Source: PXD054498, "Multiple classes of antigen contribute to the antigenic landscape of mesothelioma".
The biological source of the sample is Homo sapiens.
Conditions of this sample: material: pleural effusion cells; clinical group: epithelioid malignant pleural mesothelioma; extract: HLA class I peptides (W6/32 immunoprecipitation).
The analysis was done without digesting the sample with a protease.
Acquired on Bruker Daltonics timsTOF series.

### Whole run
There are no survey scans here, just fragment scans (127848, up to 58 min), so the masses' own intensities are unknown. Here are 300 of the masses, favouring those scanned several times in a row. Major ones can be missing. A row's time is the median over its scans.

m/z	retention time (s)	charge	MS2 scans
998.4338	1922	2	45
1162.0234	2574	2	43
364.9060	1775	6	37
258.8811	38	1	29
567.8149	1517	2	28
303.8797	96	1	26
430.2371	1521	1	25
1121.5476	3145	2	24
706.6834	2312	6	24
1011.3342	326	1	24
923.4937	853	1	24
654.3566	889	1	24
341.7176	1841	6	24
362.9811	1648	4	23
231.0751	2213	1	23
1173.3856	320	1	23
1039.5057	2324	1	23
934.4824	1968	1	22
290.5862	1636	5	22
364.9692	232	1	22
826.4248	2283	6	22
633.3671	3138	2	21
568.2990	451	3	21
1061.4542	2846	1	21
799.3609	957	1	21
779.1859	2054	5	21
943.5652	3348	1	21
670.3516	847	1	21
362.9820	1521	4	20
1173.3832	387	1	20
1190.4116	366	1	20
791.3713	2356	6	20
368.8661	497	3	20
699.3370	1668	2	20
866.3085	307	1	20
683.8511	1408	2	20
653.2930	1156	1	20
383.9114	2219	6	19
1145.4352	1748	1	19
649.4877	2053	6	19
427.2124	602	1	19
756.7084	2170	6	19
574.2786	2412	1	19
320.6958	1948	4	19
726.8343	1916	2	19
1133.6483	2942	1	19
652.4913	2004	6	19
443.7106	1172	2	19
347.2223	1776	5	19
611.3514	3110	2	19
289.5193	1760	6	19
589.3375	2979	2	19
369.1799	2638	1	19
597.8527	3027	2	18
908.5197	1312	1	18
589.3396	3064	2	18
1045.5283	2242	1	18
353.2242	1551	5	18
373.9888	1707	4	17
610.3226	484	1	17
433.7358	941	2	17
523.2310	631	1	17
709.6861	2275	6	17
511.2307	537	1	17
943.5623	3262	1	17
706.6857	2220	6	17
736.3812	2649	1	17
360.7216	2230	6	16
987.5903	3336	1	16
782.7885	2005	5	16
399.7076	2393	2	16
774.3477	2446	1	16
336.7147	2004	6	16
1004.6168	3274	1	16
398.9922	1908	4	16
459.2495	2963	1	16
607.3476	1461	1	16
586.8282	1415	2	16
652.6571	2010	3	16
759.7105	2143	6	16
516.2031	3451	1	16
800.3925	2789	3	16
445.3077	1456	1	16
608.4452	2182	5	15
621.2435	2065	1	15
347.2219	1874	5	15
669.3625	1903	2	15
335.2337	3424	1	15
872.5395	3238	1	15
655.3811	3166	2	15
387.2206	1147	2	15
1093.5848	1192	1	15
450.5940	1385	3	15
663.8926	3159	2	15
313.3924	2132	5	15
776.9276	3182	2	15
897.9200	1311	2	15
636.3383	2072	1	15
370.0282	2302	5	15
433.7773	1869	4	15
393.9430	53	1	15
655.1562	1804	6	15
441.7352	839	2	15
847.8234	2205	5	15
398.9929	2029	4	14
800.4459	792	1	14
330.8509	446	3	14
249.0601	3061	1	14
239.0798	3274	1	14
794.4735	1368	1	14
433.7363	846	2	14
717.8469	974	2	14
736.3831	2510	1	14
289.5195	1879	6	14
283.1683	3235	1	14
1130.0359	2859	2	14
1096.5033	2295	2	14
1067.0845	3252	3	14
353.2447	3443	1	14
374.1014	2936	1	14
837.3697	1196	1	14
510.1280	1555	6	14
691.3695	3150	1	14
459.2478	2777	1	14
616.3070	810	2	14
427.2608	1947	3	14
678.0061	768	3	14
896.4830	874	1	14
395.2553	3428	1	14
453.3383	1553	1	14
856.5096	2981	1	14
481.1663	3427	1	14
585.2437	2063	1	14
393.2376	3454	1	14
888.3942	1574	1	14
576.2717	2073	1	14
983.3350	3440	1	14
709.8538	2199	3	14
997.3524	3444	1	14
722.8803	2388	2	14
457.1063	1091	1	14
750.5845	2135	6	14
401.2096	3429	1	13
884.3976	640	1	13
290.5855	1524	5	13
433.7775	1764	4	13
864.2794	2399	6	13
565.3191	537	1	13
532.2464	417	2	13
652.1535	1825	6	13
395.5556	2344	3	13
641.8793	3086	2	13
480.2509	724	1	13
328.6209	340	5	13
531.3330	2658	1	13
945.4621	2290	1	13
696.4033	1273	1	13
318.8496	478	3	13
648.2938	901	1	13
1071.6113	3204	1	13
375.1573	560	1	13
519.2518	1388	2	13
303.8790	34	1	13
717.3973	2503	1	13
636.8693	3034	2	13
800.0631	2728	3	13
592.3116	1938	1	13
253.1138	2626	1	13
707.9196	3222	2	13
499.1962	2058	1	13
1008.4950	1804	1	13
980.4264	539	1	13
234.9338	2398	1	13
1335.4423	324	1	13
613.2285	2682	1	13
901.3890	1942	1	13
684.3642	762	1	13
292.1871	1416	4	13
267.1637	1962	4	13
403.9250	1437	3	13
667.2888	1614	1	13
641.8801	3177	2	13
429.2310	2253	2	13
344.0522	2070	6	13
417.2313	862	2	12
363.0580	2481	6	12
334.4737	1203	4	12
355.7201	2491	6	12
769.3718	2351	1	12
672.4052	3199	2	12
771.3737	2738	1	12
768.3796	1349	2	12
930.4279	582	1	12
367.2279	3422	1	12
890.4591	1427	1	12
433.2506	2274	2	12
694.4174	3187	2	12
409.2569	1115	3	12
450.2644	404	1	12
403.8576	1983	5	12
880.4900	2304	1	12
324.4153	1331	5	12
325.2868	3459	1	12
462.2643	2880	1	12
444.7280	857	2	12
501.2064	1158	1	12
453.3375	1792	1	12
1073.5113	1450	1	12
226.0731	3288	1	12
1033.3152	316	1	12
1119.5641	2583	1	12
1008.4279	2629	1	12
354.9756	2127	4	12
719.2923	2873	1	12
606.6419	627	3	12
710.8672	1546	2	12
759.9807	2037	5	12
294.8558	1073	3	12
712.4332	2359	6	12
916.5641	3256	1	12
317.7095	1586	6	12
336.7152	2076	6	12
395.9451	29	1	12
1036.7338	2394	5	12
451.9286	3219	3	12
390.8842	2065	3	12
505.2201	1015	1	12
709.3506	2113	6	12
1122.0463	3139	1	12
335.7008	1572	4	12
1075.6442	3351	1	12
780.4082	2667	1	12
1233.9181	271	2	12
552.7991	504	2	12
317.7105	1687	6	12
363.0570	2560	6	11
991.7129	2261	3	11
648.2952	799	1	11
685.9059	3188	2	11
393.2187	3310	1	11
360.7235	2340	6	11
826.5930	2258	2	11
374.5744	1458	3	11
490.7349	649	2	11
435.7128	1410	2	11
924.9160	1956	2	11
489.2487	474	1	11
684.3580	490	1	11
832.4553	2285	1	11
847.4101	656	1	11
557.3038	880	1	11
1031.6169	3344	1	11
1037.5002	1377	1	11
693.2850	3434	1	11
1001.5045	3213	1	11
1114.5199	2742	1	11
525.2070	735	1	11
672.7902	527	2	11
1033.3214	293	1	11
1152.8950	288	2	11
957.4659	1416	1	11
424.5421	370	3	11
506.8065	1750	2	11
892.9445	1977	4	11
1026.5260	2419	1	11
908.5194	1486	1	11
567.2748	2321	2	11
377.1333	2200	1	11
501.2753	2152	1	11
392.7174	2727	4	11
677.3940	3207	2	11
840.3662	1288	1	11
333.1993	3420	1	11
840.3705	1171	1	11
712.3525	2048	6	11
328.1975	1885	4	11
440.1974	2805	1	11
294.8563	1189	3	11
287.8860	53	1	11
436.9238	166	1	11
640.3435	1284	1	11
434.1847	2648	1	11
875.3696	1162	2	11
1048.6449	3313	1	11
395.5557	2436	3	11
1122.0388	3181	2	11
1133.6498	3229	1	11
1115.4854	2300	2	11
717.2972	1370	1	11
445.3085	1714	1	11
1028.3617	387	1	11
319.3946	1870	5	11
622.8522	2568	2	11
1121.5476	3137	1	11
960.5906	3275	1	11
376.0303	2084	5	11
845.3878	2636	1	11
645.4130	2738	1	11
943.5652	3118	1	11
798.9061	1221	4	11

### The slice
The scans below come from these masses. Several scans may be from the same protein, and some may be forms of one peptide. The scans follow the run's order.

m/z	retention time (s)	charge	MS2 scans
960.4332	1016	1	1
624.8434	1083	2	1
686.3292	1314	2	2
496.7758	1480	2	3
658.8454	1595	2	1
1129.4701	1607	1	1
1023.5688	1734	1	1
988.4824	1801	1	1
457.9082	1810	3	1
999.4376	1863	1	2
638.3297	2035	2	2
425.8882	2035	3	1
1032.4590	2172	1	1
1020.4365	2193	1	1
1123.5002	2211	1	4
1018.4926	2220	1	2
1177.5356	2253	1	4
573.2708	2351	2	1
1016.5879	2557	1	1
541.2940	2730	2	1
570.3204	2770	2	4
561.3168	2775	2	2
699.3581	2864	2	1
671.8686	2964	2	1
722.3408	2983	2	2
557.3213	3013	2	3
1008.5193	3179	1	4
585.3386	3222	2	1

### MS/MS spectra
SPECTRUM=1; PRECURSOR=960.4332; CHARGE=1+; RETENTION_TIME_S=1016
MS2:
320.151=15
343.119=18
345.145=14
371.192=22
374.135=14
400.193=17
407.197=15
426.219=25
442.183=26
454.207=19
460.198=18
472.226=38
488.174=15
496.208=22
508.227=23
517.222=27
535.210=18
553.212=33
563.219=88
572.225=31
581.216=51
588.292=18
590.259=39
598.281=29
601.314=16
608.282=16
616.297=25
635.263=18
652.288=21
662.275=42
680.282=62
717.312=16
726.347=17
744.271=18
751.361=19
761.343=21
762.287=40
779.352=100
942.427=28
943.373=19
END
What each peak is: 345.145 is y2 +YY | 590.259 is y5 +TSG | 762.287 is y7 +GD | 371.192 is b4 | 472.226 is b5 +T | 616.297 is b7 +SG | 779.352 is b8 +Y | 572.225 is y5-H2O | 744.271 is y7-H2O | 598.281 is b7-H2O | 761.343 is b8-H2O | 588.292 is a7 | 751.361 is a8 | 942.427 is precursor-H2O | 943.373 is precursor-NH3
Peptide matches:
1. VVGDTSGYY - 99%

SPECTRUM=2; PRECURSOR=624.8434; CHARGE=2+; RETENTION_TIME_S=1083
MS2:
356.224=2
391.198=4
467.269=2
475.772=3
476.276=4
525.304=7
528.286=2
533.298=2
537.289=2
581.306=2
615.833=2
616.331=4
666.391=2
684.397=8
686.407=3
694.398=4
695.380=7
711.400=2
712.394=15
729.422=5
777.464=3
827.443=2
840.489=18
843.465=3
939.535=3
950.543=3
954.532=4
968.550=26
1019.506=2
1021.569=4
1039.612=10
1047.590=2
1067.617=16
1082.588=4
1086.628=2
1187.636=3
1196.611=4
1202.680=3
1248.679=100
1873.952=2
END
What each peak is: 712.394 is b6 | 840.489 is b7 +K | 968.550 is b8 +Q | 1067.617 is b9 +V | 391.198 is y3-H2O | 581.306 is b5-H2O | 950.543 is b8-H2O | 475.772 is b8-H2O(2+) | 525.304 is b9-H2O(2+) | 684.397 is a6 | 1039.612 is a9 | 616.331 is precursor-NH3(2+) | 1248.679 is precursor | 356.224 is internal KQV
Peptide matches:
1. EELRAIKQVY - 99%

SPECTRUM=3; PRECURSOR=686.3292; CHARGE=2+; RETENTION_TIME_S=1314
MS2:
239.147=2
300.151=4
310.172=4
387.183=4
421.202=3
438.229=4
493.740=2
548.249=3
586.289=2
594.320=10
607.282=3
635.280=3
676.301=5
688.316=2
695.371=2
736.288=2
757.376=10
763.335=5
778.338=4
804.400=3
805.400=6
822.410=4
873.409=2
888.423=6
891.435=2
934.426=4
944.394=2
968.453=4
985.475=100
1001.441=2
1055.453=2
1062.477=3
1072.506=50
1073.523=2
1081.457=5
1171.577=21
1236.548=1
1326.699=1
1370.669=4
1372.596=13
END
What each peak is: 310.172 is y2 +KY | 438.229 is y3 +Q | 594.320 is y5 +GV | 757.376 is y6 +Y | 888.423 is y7 +M | 985.475 is y8 +P | 1072.506 is y9 +S | 1171.577 is y10 +V | 586.289 is y10(2+) | 300.151 is b3 +AEV | 387.183 is b4 +S | 778.338 is b7 +PMY | 934.426 is b9 +GV | 1062.477 is b10 +Q | 421.202 is y3-NH3 | 968.453 is y8-NH3 | 548.249 is internal PMYGV | 676.301 is internal PMYGVQ | 1073.523 is y9 isotope
Peptide matches:
1. AEVSPMYGVQKY - 99%

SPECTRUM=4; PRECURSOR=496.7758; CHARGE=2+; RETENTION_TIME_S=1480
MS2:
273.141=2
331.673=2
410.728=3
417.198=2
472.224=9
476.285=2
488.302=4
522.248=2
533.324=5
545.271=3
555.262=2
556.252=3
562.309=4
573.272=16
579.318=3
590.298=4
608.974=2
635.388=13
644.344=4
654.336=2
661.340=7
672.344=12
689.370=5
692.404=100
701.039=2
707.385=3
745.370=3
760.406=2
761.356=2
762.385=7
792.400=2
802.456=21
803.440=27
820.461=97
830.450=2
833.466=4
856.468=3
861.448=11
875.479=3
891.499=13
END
What each peak is: 635.388 is y5 | 692.404 is y6 +G | 820.461 is y7 +Q | 410.728 is y7(2+) | 891.499 is y8 +A | 661.340 is b6 | 762.385 is b7 +T | 861.448 is b8 +V | 802.456 is y7-H2O | 803.440 is y7-NH3 | 745.370 is b7-NH3 | 833.466 is a8
Peptide matches:
1. TAQGFRTVL - 99%

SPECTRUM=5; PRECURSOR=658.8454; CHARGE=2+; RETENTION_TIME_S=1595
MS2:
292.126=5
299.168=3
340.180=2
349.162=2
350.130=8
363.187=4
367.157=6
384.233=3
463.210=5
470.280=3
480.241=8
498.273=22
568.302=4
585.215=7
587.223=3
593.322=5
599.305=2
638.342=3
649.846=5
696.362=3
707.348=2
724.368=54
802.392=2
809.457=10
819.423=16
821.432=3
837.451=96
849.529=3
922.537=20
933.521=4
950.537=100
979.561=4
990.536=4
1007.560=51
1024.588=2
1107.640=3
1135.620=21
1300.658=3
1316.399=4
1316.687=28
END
What each peak is: 367.157 is y3 +GQY | 480.241 is y4 +L | 593.322 is y5 +L | 819.423 is y7 +PE | 384.233 is b3 +RIN | 498.273 is b4 +N | 724.368 is b6 +PE | 837.451 is b7 +L | 950.537 is b8 +L | 1007.560 is b9 +G | 1135.620 is b10 +Q | 568.302 is b10(2+) | 292.126 is y2-H2O | 350.130 is y3-NH3 | 463.210 is y4-NH3 | 802.392 is y7-NH3 | 707.348 is b6-NH3 | 933.521 is b8-NH3 | 990.536 is b9-NH3 | 470.280 is a4 | 809.457 is a7 | 922.537 is a8 | 979.561 is a9 | 649.846 is precursor-H2O(2+) | 1316.687 is precursor | 299.168 is internal LGQ | 340.180 is internal PEL | 638.342 is internal PELLGQ
Peptide matches:
1. RINNPELLGQY - 99%

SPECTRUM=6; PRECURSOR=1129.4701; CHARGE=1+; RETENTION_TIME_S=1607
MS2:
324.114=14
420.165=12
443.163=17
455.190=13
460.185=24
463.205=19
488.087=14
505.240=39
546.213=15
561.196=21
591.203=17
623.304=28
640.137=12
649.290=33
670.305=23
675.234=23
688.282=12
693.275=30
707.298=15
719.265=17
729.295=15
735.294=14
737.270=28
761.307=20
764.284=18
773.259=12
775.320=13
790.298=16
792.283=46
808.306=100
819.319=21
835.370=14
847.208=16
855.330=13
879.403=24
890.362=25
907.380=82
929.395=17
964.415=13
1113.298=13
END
What each peak is: 670.305 is y6 | 929.395 is y9 +DGS | 737.270 is b7 | 808.306 is b8 +A | 907.380 is b9 +V | 964.415 is b10 +G | 719.265 is b7-H2O | 790.298 is b8-H2O | 890.362 is b9-NH3
Peptide matches:
1. AEDGSYNAVGF - 99%

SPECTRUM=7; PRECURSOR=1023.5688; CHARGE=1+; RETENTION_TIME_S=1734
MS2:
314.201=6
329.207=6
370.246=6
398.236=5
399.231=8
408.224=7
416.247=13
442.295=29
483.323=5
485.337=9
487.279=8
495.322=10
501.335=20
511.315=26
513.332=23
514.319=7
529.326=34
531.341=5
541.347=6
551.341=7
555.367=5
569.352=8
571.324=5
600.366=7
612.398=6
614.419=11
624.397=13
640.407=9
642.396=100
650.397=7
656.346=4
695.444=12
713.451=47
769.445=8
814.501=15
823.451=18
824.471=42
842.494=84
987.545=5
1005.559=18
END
What each peak is: 823.451 is y7 | 416.247 is b4 | 529.326 is b5 +I | 713.451 is b7 +LA | 842.494 is b8 +E | 398.236 is b4-H2O | 511.315 is b5-H2O | 624.397 is b6-H2O | 695.444 is b7-H2O | 824.471 is b8-H2O | 501.335 is a5 | 814.501 is a8 | 1005.559 is precursor-H2O | 314.201 is internal SIL | 442.295 is internal KSIL
Peptide matches:
1. TVKSILAEY - 99%

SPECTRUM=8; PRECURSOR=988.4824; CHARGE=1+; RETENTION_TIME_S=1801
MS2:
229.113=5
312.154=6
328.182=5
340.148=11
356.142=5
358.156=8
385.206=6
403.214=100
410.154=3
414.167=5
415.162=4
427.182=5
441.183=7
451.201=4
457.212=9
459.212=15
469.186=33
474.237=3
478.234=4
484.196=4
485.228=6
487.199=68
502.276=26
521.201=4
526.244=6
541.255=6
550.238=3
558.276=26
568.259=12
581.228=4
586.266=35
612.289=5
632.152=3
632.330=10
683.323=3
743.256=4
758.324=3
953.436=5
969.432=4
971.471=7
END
What each peak is: 403.214 is y4 | 502.276 is y5 +V | 358.156 is b3 +EEV | 487.199 is b4 +E | 586.266 is b5 +V | 683.323 is b6 +P | 385.206 is y4-H2O | 469.186 is b4-H2O | 568.259 is b5-H2O | 558.276 is a5 | 229.113 is internal EV | 328.182 is internal VEV
Peptide matches:
1. EEVEVPSSL - 99%

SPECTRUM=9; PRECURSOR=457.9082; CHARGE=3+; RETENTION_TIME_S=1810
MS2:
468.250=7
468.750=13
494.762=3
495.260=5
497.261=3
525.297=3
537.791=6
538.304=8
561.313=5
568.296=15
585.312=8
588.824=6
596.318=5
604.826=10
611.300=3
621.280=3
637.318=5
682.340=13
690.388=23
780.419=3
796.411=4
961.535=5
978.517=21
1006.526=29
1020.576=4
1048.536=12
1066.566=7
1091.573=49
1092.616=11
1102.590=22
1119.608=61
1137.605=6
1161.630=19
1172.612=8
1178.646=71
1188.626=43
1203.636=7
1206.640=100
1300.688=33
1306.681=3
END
What each peak is: 690.388 is y6 | 1203.636 is y10 | 1300.688 is y11 +P | 568.296 is b5 | 682.340 is b6 +N | 468.250 is b8(2+) +PR | 1006.526 is b9 +A | 1119.608 is b10 +L | 1206.640 is b11 +S | 494.762 is b9-H2O(2+) | 495.260 is b9-NH3(2+) | 1102.590 is b10-NH3 | 1188.626 is b11-H2O | 1178.646 is a11 | 497.261 is internal PRWG | 611.300 is internal PRWGN
Peptide matches:
1. APRWGNPRALSF - 99%

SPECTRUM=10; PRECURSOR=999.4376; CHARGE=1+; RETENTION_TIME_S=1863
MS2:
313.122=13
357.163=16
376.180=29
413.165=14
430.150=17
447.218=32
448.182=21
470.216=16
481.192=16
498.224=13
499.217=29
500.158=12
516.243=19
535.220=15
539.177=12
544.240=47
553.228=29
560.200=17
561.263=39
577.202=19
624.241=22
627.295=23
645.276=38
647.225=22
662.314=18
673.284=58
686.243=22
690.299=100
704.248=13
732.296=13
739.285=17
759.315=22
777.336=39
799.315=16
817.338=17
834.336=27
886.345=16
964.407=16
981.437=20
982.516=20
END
What each peak is: 553.228 is y5 | 624.241 is y6 +A | 739.285 is y7 +D | 886.345 is y8 +F | 376.180 is b3 +IFD | 447.218 is b4 +A | 561.263 is b5 +N | 690.299 is b6 +E | 777.336 is b7 +S | 834.336 is b8 +G | 535.220 is y5-H2O | 544.240 is b5-NH3 | 673.284 is b6-NH3 | 759.315 is b7-H2O | 817.338 is b8-NH3 | 662.314 is a6 | 981.437 is precursor-H2O | 430.150 is internal DANE | 448.182 is internal FDAN
Peptide matches:
1. IFDANESGF - 99%

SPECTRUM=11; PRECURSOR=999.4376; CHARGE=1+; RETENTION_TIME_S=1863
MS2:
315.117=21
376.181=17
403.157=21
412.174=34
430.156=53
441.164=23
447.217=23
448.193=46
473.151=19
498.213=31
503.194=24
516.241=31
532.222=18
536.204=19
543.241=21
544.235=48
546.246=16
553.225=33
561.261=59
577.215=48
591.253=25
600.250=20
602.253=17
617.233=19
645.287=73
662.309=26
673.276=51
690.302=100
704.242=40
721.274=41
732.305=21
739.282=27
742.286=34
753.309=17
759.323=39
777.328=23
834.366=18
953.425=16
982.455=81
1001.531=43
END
The same precursor as scan 10 and at about the same time. Recurring here: that scan's b3, b4, b5, b6, b7, y5 and y7.
What each peak is: 553.225 is y5 | 739.282 is y7 +DA | 376.181 is b3 +IFD | 447.217 is b4 +A | 561.261 is b5 +N | 690.302 is b6 +E | 777.328 is b7 +S | 834.366 is b8 +G | 536.204 is y5-NH3 | 721.274 is y7-H2O | 543.241 is b5-H2O | 544.235 is b5-NH3 | 673.276 is b6-NH3 | 759.323 is b7-H2O | 662.309 is a6 | 430.156 is internal DANE
Peptide matches:
1. IFDANESGF - 99%

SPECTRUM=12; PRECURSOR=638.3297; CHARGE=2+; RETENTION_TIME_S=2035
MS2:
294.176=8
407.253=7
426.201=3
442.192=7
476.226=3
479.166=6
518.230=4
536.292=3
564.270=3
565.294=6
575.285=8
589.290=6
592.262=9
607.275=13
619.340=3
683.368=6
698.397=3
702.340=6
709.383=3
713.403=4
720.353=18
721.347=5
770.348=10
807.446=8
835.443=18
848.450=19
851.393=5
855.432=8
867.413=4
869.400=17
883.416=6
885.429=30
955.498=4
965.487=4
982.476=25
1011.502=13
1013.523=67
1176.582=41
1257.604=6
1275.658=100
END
What each peak is: 294.176 is y2 +KF | 407.253 is y3 +L | 536.292 is y4 +E | 683.368 is y5 +F | 885.429 is y7 +DS | 1013.523 is y8 +K | 1176.582 is y9 +Y | 869.400 is b7 | 982.476 is b8 +L | 867.413 is y7-H2O | 575.285 is b5-H2O | 851.393 is b7-H2O | 426.201 is b7-H2O(2+) | 1275.658 is precursor | 479.166 is internal DSFE
Peptide matches:
1. VYKDSFELKF - 99%

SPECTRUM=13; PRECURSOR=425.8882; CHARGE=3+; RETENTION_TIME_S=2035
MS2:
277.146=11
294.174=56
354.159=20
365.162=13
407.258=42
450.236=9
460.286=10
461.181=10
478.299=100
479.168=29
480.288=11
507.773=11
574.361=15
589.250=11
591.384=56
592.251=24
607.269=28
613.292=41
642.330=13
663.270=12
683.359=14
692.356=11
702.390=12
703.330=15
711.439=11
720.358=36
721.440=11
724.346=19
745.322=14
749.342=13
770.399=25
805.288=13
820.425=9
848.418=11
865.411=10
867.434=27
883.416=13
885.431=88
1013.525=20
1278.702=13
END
Same neutral mass as scan 12, at another charge and at about the same time. Shared peaks include scan 12's y2, y3, y5, y7 and y8.
What each peak is: 294.174 is y2 +KF | 407.258 is y3 +L | 683.359 is y5 +FE | 770.399 is y6 +S | 885.431 is y7 +D | 1013.525 is y8 +K | 277.146 is y2-NH3 | 867.434 is y7-H2O | 479.168 is internal DSFE
Peptide matches:
1. VYKDSFELKF - 99%

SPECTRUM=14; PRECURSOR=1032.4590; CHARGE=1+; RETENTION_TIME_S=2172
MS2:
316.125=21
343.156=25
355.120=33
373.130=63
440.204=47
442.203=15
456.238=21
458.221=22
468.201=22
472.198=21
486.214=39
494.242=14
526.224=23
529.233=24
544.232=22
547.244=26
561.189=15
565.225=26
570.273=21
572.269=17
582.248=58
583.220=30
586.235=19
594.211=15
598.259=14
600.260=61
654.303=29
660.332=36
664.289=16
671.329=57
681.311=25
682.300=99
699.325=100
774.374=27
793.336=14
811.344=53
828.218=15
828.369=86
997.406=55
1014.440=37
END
What each peak is: 547.244 is y5 | 660.332 is y6 +I | 774.374 is y7 +N | 373.130 is b3 +EEN | 486.214 is b4 +I | 600.260 is b6 +GG | 699.325 is b7 +V | 828.369 is b8 +E | 316.125 is y2-H2O | 529.233 is y5-H2O | 468.201 is b4-H2O | 582.248 is b6-H2O | 681.311 is b7-H2O | 682.300 is b7-NH3 | 811.344 is b8-NH3 | 458.221 is a4 | 572.269 is a6 | 671.329 is a7 | 1014.440 is precursor-H2O | 343.156 is internal GGVE
Peptide matches:
1. EENIGGVEW - 99%

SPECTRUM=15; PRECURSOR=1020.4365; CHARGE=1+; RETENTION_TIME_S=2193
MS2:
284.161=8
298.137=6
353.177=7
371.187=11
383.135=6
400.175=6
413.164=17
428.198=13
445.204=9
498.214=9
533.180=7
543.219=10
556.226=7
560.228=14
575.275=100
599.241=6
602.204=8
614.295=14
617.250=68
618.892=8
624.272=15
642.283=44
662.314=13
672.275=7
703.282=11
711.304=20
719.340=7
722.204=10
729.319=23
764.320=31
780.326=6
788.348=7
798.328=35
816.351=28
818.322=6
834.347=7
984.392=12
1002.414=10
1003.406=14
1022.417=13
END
What each peak is: 575.275 is y5 | 662.314 is y6 +S | 719.340 is y7 +G | 834.347 is y8 +D | 543.219 is b5 | 642.283 is b6 +V | 729.319 is b7 +S | 816.351 is b8 +S | 624.272 is b6-H2O | 711.304 is b7-H2O | 798.328 is b8-H2O | 614.295 is a6 | 788.348 is a8 | 1002.414 is precursor-H2O | 1003.406 is precursor-NH3 | 284.161 is internal SPV | 371.187 is internal SPVS
Peptide matches:
1. WDGSPVSSW - 99%

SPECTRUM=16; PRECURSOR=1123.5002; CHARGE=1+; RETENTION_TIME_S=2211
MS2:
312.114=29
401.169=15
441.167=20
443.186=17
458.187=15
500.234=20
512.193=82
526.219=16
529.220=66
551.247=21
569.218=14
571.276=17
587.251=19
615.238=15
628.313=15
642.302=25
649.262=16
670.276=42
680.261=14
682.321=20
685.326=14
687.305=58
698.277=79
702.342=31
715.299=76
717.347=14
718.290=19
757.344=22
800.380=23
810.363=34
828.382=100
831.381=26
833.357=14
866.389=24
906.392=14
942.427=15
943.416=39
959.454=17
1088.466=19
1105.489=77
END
What each peak is: 866.389 is y7 | 458.187 is b4 | 529.220 is b5 +A | 715.299 is b6 +W | 828.382 is b7 +L | 942.427 is b8 +N | 512.193 is b5-NH3 | 698.277 is b6-NH3 | 810.363 is b7-H2O | 687.305 is a6 | 800.380 is a7 | 1105.489 is precursor-H2O | 401.169 is internal EAEA
Peptide matches:
1. QEAEAWLNY - 99%

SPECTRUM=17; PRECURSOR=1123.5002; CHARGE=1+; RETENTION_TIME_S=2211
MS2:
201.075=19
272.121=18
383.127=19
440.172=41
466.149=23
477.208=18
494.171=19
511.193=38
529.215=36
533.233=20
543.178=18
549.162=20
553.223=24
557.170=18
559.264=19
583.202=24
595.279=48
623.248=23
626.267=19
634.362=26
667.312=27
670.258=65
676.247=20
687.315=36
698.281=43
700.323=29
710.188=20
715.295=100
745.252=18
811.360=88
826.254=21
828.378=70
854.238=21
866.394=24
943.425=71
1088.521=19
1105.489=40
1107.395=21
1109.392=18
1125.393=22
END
Same precursor as scan 16 and at about the same time. The peaks in common include scan 16's b5, b6, b7 and y7.
What each peak is: 595.279 is y4 | 866.394 is y7 +AEA | 529.215 is b5 | 715.295 is b6 +W | 828.378 is b7 +L | 440.172 is b4-H2O | 1105.489 is precursor-H2O | 272.121 is internal AEA
Peptide matches:
1. QEAEAWLNY - 99%

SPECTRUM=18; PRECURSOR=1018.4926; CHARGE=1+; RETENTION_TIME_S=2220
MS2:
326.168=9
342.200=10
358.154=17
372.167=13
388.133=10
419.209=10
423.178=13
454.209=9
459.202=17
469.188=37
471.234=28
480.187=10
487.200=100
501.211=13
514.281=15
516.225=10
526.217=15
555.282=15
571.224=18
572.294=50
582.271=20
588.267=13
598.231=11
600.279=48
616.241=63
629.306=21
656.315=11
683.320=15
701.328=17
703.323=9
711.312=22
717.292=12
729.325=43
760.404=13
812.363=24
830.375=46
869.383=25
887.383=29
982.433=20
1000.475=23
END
What each peak is: 419.209 is y4 | 760.404 is y7 +IDL | 372.167 is b3 +EEI | 487.200 is b4 +D | 600.279 is b5 +L | 729.325 is b6 +E | 830.375 is b7 +T | 887.383 is b8 +G | 514.281 is y5-H2O | 629.306 is y6-H2O | 469.188 is b4-H2O | 582.271 is b5-H2O | 711.312 is b6-H2O | 812.363 is b7-H2O | 869.383 is b8-H2O | 459.202 is a4 | 572.294 is a5 | 701.328 is a6 | 1000.475 is precursor-H2O | 342.200 is internal IDL | 358.154 is internal EID | 471.234 is internal EIDL
Peptide matches:
1. EEIDLETGI - 99%

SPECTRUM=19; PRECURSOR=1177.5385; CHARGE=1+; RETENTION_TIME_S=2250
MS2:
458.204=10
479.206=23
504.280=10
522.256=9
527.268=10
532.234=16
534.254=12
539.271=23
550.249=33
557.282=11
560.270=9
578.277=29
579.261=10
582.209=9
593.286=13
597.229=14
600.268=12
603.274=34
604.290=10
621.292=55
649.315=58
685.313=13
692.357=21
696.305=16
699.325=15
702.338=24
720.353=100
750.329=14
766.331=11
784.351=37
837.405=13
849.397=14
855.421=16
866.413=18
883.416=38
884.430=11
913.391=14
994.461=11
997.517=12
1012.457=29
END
What each peak is: 600.268 is y5 | 699.325 is y6 +V | 479.206 is b4 | 578.277 is b5 +V | 649.315 is b6 +A | 720.353 is b7 +A | 883.416 is b8 +Y | 1012.457 is b9 +E | 560.270 is b5-H2O | 702.338 is b7-H2O | 994.461 is b9-H2O | 692.357 is a7 | 855.421 is a8 | 884.430 is b8 isotope
Peptide matches:
1. VYSEVAAYEF - 99%

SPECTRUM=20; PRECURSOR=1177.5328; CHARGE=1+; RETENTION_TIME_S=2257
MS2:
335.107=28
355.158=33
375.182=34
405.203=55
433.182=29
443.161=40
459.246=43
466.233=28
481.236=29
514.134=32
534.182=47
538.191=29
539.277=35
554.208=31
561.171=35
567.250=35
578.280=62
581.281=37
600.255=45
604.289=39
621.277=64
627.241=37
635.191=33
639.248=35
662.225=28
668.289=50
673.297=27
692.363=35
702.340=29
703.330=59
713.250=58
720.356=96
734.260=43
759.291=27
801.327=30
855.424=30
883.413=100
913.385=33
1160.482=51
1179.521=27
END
Same precursor as scan 19 and at about the same time. Recurring here: scan 19's b5, b7, b8 and y5.
What each peak is: 600.255 is y5 | 578.280 is b5 | 720.356 is b7 +AA | 883.413 is b8 +Y | 702.340 is b7-H2O | 692.363 is a7 | 855.424 is a8 | 1160.482 is precursor-NH3
Peptide matches:
1. VYSEVAAYEF - 90%

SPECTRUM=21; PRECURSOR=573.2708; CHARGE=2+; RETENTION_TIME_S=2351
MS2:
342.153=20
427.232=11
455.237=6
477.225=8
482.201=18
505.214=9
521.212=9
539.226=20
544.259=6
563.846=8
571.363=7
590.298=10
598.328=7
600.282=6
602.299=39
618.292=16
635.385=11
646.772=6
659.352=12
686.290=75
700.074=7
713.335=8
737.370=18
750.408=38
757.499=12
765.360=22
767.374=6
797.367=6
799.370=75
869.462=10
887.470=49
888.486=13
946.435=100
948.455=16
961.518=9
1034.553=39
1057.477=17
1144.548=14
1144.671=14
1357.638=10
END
What each peak is: 482.201 is y3 +HYY | 539.226 is y4 +G | 686.290 is y5 +F | 799.370 is y6 +L | 946.435 is y7 +F | 521.212 is y4-H2O | 1057.477 is y8-NH3 | 590.298 is b5-NH3 | 342.153 is internal FGH | 455.237 is internal LFGH | 505.214 is internal FGHY
Peptide matches:
1. AQFLFGHYY - 99%

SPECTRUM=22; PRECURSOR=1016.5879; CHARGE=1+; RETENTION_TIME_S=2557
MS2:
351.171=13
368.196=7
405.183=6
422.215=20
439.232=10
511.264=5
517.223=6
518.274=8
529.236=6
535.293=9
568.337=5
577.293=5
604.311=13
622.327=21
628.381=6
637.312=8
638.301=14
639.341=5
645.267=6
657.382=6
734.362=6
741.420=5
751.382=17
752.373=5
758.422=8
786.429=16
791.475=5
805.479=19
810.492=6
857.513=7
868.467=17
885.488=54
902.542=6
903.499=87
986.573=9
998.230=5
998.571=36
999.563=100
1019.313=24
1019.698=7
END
What each peak is: 805.479 is y7 | 902.542 is y8 +P | 368.196 is b3 +NPR | 439.232 is b4 +A | 639.341 is b6 +LS | 786.429 is b7 +F | 885.488 is b8 +V | 422.215 is b4-NH3 | 535.293 is b5-NH3 | 622.327 is b6-NH3 | 868.467 is b8-NH3 | 758.422 is a7 | 998.571 is precursor-H2O | 999.563 is precursor-NH3
Peptide matches:
1. NPRALSFVL - 99%

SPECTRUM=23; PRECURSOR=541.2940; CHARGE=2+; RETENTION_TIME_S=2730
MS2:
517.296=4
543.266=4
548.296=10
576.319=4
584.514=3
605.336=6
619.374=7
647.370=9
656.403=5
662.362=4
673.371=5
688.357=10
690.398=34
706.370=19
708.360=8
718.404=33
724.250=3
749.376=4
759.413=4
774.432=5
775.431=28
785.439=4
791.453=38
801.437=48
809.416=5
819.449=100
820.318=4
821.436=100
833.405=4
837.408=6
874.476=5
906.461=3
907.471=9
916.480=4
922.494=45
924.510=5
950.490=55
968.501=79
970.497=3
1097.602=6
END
What each peak is: 690.398 is y6 | 821.436 is y7 +M | 968.501 is y8 +F | 548.296 is b4 | 647.370 is b5 +V | 718.404 is b6 +A | 819.449 is b7 +T | 950.490 is b8 +M | 673.371 is y6-NH3 | 801.437 is b7-H2O | 619.374 is a5 | 791.453 is a7 | 922.494 is a8
Peptide matches:
1. IFMRVATML - 99%

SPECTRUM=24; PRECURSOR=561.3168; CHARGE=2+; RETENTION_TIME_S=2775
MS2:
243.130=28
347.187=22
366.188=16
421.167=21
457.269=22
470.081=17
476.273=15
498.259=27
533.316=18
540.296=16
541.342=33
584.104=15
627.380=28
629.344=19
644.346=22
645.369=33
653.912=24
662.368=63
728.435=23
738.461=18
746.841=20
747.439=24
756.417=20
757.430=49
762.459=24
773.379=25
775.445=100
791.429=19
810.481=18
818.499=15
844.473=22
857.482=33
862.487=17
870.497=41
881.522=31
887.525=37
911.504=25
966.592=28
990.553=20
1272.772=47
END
What each peak is: 347.187 is y3 +SQI | 887.525 is y7 | 476.273 is b4 | 662.368 is b5 +W | 775.445 is b6 +I | 862.487 is b7 +S | 990.553 is b8 +Q | 243.130 is y2-NH3 | 629.344 is y5-NH3 | 756.417 is y6-H2O | 870.497 is y7-NH3 | 644.346 is b5-H2O | 757.430 is b6-H2O | 844.473 is b7-H2O | 541.342 is internal LKWI
Peptide matches:
1. AYLKWISQI - 99%

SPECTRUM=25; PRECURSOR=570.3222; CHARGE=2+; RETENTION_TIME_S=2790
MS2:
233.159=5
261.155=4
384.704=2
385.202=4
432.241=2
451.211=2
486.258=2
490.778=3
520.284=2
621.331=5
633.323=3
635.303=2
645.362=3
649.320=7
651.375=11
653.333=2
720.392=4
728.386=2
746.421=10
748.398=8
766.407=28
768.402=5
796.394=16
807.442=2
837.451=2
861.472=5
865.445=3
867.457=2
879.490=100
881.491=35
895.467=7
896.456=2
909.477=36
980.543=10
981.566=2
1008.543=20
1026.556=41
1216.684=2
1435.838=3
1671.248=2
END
What each peak is: 651.375 is y5 | 766.407 is y6 +D | 879.490 is y7 +L | 1026.556 is y8 +F | 261.155 is b2 +LF | 645.362 is b5 +LDR | 746.421 is b6 +T | 909.477 is b7 +Y | 1008.543 is b8 +V | 748.398 is y6-H2O | 861.472 is y7-H2O | 233.159 is a2 | 881.491 is a7 | 980.543 is a8 | 486.258 is internal LDRT | 520.284 is internal RTYV
Peptide matches:
1. LFLDRTYVL - 99%

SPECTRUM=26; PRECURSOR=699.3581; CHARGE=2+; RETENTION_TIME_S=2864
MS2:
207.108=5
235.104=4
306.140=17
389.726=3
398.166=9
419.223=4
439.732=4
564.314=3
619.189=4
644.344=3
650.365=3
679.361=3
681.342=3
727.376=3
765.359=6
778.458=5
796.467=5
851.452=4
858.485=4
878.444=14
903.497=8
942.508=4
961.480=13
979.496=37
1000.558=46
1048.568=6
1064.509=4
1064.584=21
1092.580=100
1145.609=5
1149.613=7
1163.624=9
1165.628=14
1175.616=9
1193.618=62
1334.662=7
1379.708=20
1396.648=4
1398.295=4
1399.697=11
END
What each peak is: 306.140 is y2 +TW | 419.223 is y3 +L | 903.497 is y7 | 1000.558 is y8 +P | 1163.624 is y9 +Y | 235.104 is b2 +SF | 398.166 is b3 +Y | 765.359 is b6 +PRN | 878.444 is b7 +I | 439.732 is b7(2+) | 979.496 is b8 +T | 1092.580 is b9 +L | 1193.618 is b10 +T | 1145.609 is y9-H2O | 961.480 is b8-H2O | 1175.616 is b10-H2O | 207.108 is a2 | 1064.584 is a9 | 1165.628 is a10
Peptide matches:
1. SFYPRNITLTW - 99%

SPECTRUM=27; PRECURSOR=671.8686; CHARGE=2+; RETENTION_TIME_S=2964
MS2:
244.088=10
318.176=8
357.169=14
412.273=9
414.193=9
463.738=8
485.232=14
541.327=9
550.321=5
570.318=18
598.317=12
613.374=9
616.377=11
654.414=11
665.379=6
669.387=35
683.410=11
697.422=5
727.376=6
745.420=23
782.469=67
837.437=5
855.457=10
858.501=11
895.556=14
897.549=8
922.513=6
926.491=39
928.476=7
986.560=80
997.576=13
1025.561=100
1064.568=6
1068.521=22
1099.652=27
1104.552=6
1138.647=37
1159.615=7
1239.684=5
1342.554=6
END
What each peak is: 318.176 is y2 +IW | 616.377 is y5 +KAV | 745.420 is y6 +E | 858.501 is y7 +I | 986.560 is y9 +GA | 1099.652 is y10 +I | 550.321 is y10(2+) | 244.088 is b2 +NE | 357.169 is b3 +I | 414.193 is b4 +G | 485.232 is b5 +A | 598.317 is b6 +I | 727.376 is b7 +E | 855.457 is b8 +K | 926.491 is b9 +A | 463.738 is b9(2+) | 1025.561 is b10 +V | 1138.647 is b11 +I | 541.327 is y10-H2O(2+) | 837.437 is b8-H2O | 570.318 is a6
Peptide matches:
1. NEIGAIEKAVIW - 99%

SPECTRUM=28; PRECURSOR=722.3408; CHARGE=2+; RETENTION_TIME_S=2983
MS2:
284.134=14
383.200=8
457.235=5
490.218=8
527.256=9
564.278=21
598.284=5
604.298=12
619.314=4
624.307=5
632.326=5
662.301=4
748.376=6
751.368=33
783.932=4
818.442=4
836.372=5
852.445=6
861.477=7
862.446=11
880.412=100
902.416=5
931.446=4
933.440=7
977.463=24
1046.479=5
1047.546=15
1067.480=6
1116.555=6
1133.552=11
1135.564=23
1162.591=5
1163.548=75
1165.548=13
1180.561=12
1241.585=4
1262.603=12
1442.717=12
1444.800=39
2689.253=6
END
What each peak is: 564.278 is y4 | 457.235 is b4 | 604.298 is b5 +F | 751.368 is b6 +F | 880.412 is b7 +E | 977.463 is b8 +P | 1163.548 is b9 +W | 1262.603 is b10 +V | 284.134 is internal PW | 383.200 is internal PWV
Peptide matches:
1. KQAEFFEPWVY - 99%
Further peaks fit a co-eluting peptide: VYISRELWDDF/2 at m/z 721.85, with 861.477 is b7 | 1047.546 is b8 | 1067.480 is y8 | 1162.591 is b9 | 1180.561 is y9

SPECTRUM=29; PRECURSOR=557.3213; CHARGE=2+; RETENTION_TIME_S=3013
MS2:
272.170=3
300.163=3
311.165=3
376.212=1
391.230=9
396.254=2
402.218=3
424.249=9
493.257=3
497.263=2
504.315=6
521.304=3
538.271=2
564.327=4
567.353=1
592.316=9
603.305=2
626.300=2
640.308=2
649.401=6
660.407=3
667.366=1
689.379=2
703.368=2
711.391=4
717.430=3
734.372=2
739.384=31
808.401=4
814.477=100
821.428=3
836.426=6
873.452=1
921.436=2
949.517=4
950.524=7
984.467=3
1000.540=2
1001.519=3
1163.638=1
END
What each peak is: 391.230 is y3 +PKF | 504.315 is y4 +L | 660.407 is y6 +GV | 717.430 is y7 +G | 814.477 is y8 +P | 1000.540 is y9 +W | 300.163 is b2 +IW | 493.257 is b5-H2O | 592.316 is b6-H2O | 272.170 is a2 | 311.165 is internal PGGV | 424.249 is internal PGGVL | 521.304 is internal PGGVLP
Peptide matches:
1. IWPGGVLPKF - 99%

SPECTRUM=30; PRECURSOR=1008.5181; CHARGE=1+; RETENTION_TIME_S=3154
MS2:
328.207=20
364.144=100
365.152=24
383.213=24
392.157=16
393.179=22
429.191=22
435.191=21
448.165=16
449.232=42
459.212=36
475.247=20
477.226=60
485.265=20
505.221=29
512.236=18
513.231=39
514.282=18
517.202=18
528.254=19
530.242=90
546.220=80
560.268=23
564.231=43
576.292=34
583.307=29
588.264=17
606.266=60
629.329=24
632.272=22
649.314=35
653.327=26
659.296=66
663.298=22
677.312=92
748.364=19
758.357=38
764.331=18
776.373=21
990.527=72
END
What each peak is: 364.144 is b3 +TFD | 477.226 is b4 +I | 606.266 is b5 +E | 776.373 is b7 +AV | 514.282 is y5-H2O | 459.212 is b4-H2O | 659.296 is b6-H2O | 758.357 is b7-H2O | 449.232 is a4 | 748.364 is a7 | 429.191 is internal DIEA | 505.221 is internal FDIE | 365.152 is b3 isotope
Peptide matches:
1. TFDIEAVTL - 95%

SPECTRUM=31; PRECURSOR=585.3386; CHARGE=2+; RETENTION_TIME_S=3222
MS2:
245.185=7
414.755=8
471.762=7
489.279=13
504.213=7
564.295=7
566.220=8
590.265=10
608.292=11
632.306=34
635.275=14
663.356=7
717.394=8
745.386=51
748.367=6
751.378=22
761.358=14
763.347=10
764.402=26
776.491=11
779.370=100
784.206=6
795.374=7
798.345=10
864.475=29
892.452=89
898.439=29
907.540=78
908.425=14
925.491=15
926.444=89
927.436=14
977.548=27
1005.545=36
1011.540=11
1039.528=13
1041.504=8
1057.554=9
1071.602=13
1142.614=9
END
What each peak is: 245.185 is y2 +LL | 776.491 is y6 | 907.540 is y7 +M | 663.356 is b5 | 925.491 is b7 +VY
Peptide matches:
1. VYMIRVYLL - 99%
Further peaks fit a co-eluting peptide: KYPENFFLL/2 at m/z 585.81, with 632.306 is b5 | 779.370 is b6 | 926.444 is b7 | 1039.528 is b8

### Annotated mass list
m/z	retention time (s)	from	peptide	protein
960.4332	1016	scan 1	VVGDTSGYY	ANXA5
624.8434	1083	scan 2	EELRAIKQVY	ANXA5
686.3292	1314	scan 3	AEVSPMYGVQKY	GHITM
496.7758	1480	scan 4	TAQGFRTVL	OAS1
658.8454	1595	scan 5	RINNPELLGQY	SH3GLB1
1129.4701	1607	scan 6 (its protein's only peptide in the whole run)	AEDGSYNAVGF	SFSWAP (rests on one peptide)
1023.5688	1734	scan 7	TVKSILAEY	DRG1
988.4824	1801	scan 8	EEVEVPSSL	GTF3C1
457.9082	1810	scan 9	APRWGNPRALSF	OAS1
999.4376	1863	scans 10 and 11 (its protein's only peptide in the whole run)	IFDANESGF	DNMT1 (rests on one peptide)
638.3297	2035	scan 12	VYKDSFELKF	CUL4A
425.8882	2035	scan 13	VYKDSFELKF	CUL4A
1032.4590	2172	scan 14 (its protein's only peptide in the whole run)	EENIGGVEW	GTF3C6 (rests on one peptide)
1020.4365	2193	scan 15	WDGSPVSSW	OAS1
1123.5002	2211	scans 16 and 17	QEAEAWLNY	OAS1
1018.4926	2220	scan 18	EEIDLETGI	GTF3C1
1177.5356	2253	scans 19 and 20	VYSEVAAYEF	DRG1
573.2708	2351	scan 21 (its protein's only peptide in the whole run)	AQFLFGHYY	TPCN2 (rests on one peptide)
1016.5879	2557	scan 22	NPRALSFVL	OAS1
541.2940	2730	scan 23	IFMRVATML	GHITM
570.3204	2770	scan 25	LFLDRTYVL	CUL4A (or a close relative)
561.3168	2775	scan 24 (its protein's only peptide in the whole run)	AYLKWISQI	RINT1 (rests on one peptide)
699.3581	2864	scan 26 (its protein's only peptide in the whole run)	SFYPRNITLTW	MICB (rests on one peptide)
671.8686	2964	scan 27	NEIGAIEKAVIW	GHITM
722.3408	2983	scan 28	KQAEFFEPWVY	PRKDC
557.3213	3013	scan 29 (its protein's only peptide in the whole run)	IWPGGVLPKF	SNX19 (rests on one peptide)
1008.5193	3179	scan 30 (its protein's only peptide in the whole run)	TFDIEAVTL	CRLF3 (rests on one peptide)
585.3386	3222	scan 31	VYMIRVYLL	RER1

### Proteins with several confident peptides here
- Scans 1 and 2: 2 peptides of Annexin A5 (ANXA5, P08758). These scans cover residues 120-129 and 141-149 of its 320 residues.
- Scans 3, 23 and 27: 3 peptides of Growth hormone-inducible transmembrane protein (GHITM, Q9H3K2). These scans cover residues 105-116, 302-313 and 329-337 of its 345 residues.
- Scans 4, 9, 15, 16, 17 and 22: 5 peptides of 2'-5'-oligoadenylate synthase 1 (OAS1, P00973). These scans cover residues 123-136, 251-259, 321-329 and 335-343 of its 400 residues.
- Scans 7, 19 and 20: 2 peptides of Developmentally-regulated GTP-binding protein 1 (DRG1, Q9Y295). These scans cover residues 87-96 and 204-212 of its 367 residues.
- Scans 8 and 18: 2 peptides of General transcription factor 3C polypeptide 1 (GTF3C1, Q12789). These scans cover residues 76-84 and 2067-2075 of its 2109 residues.
- Scans 12, 13 and 25: 2 peptides of Cullin-4A (CUL4A, Q13619). These scans cover residues 154-162 and 226-235 of its 759 residues. 1 of the peptides could also come from a close relative.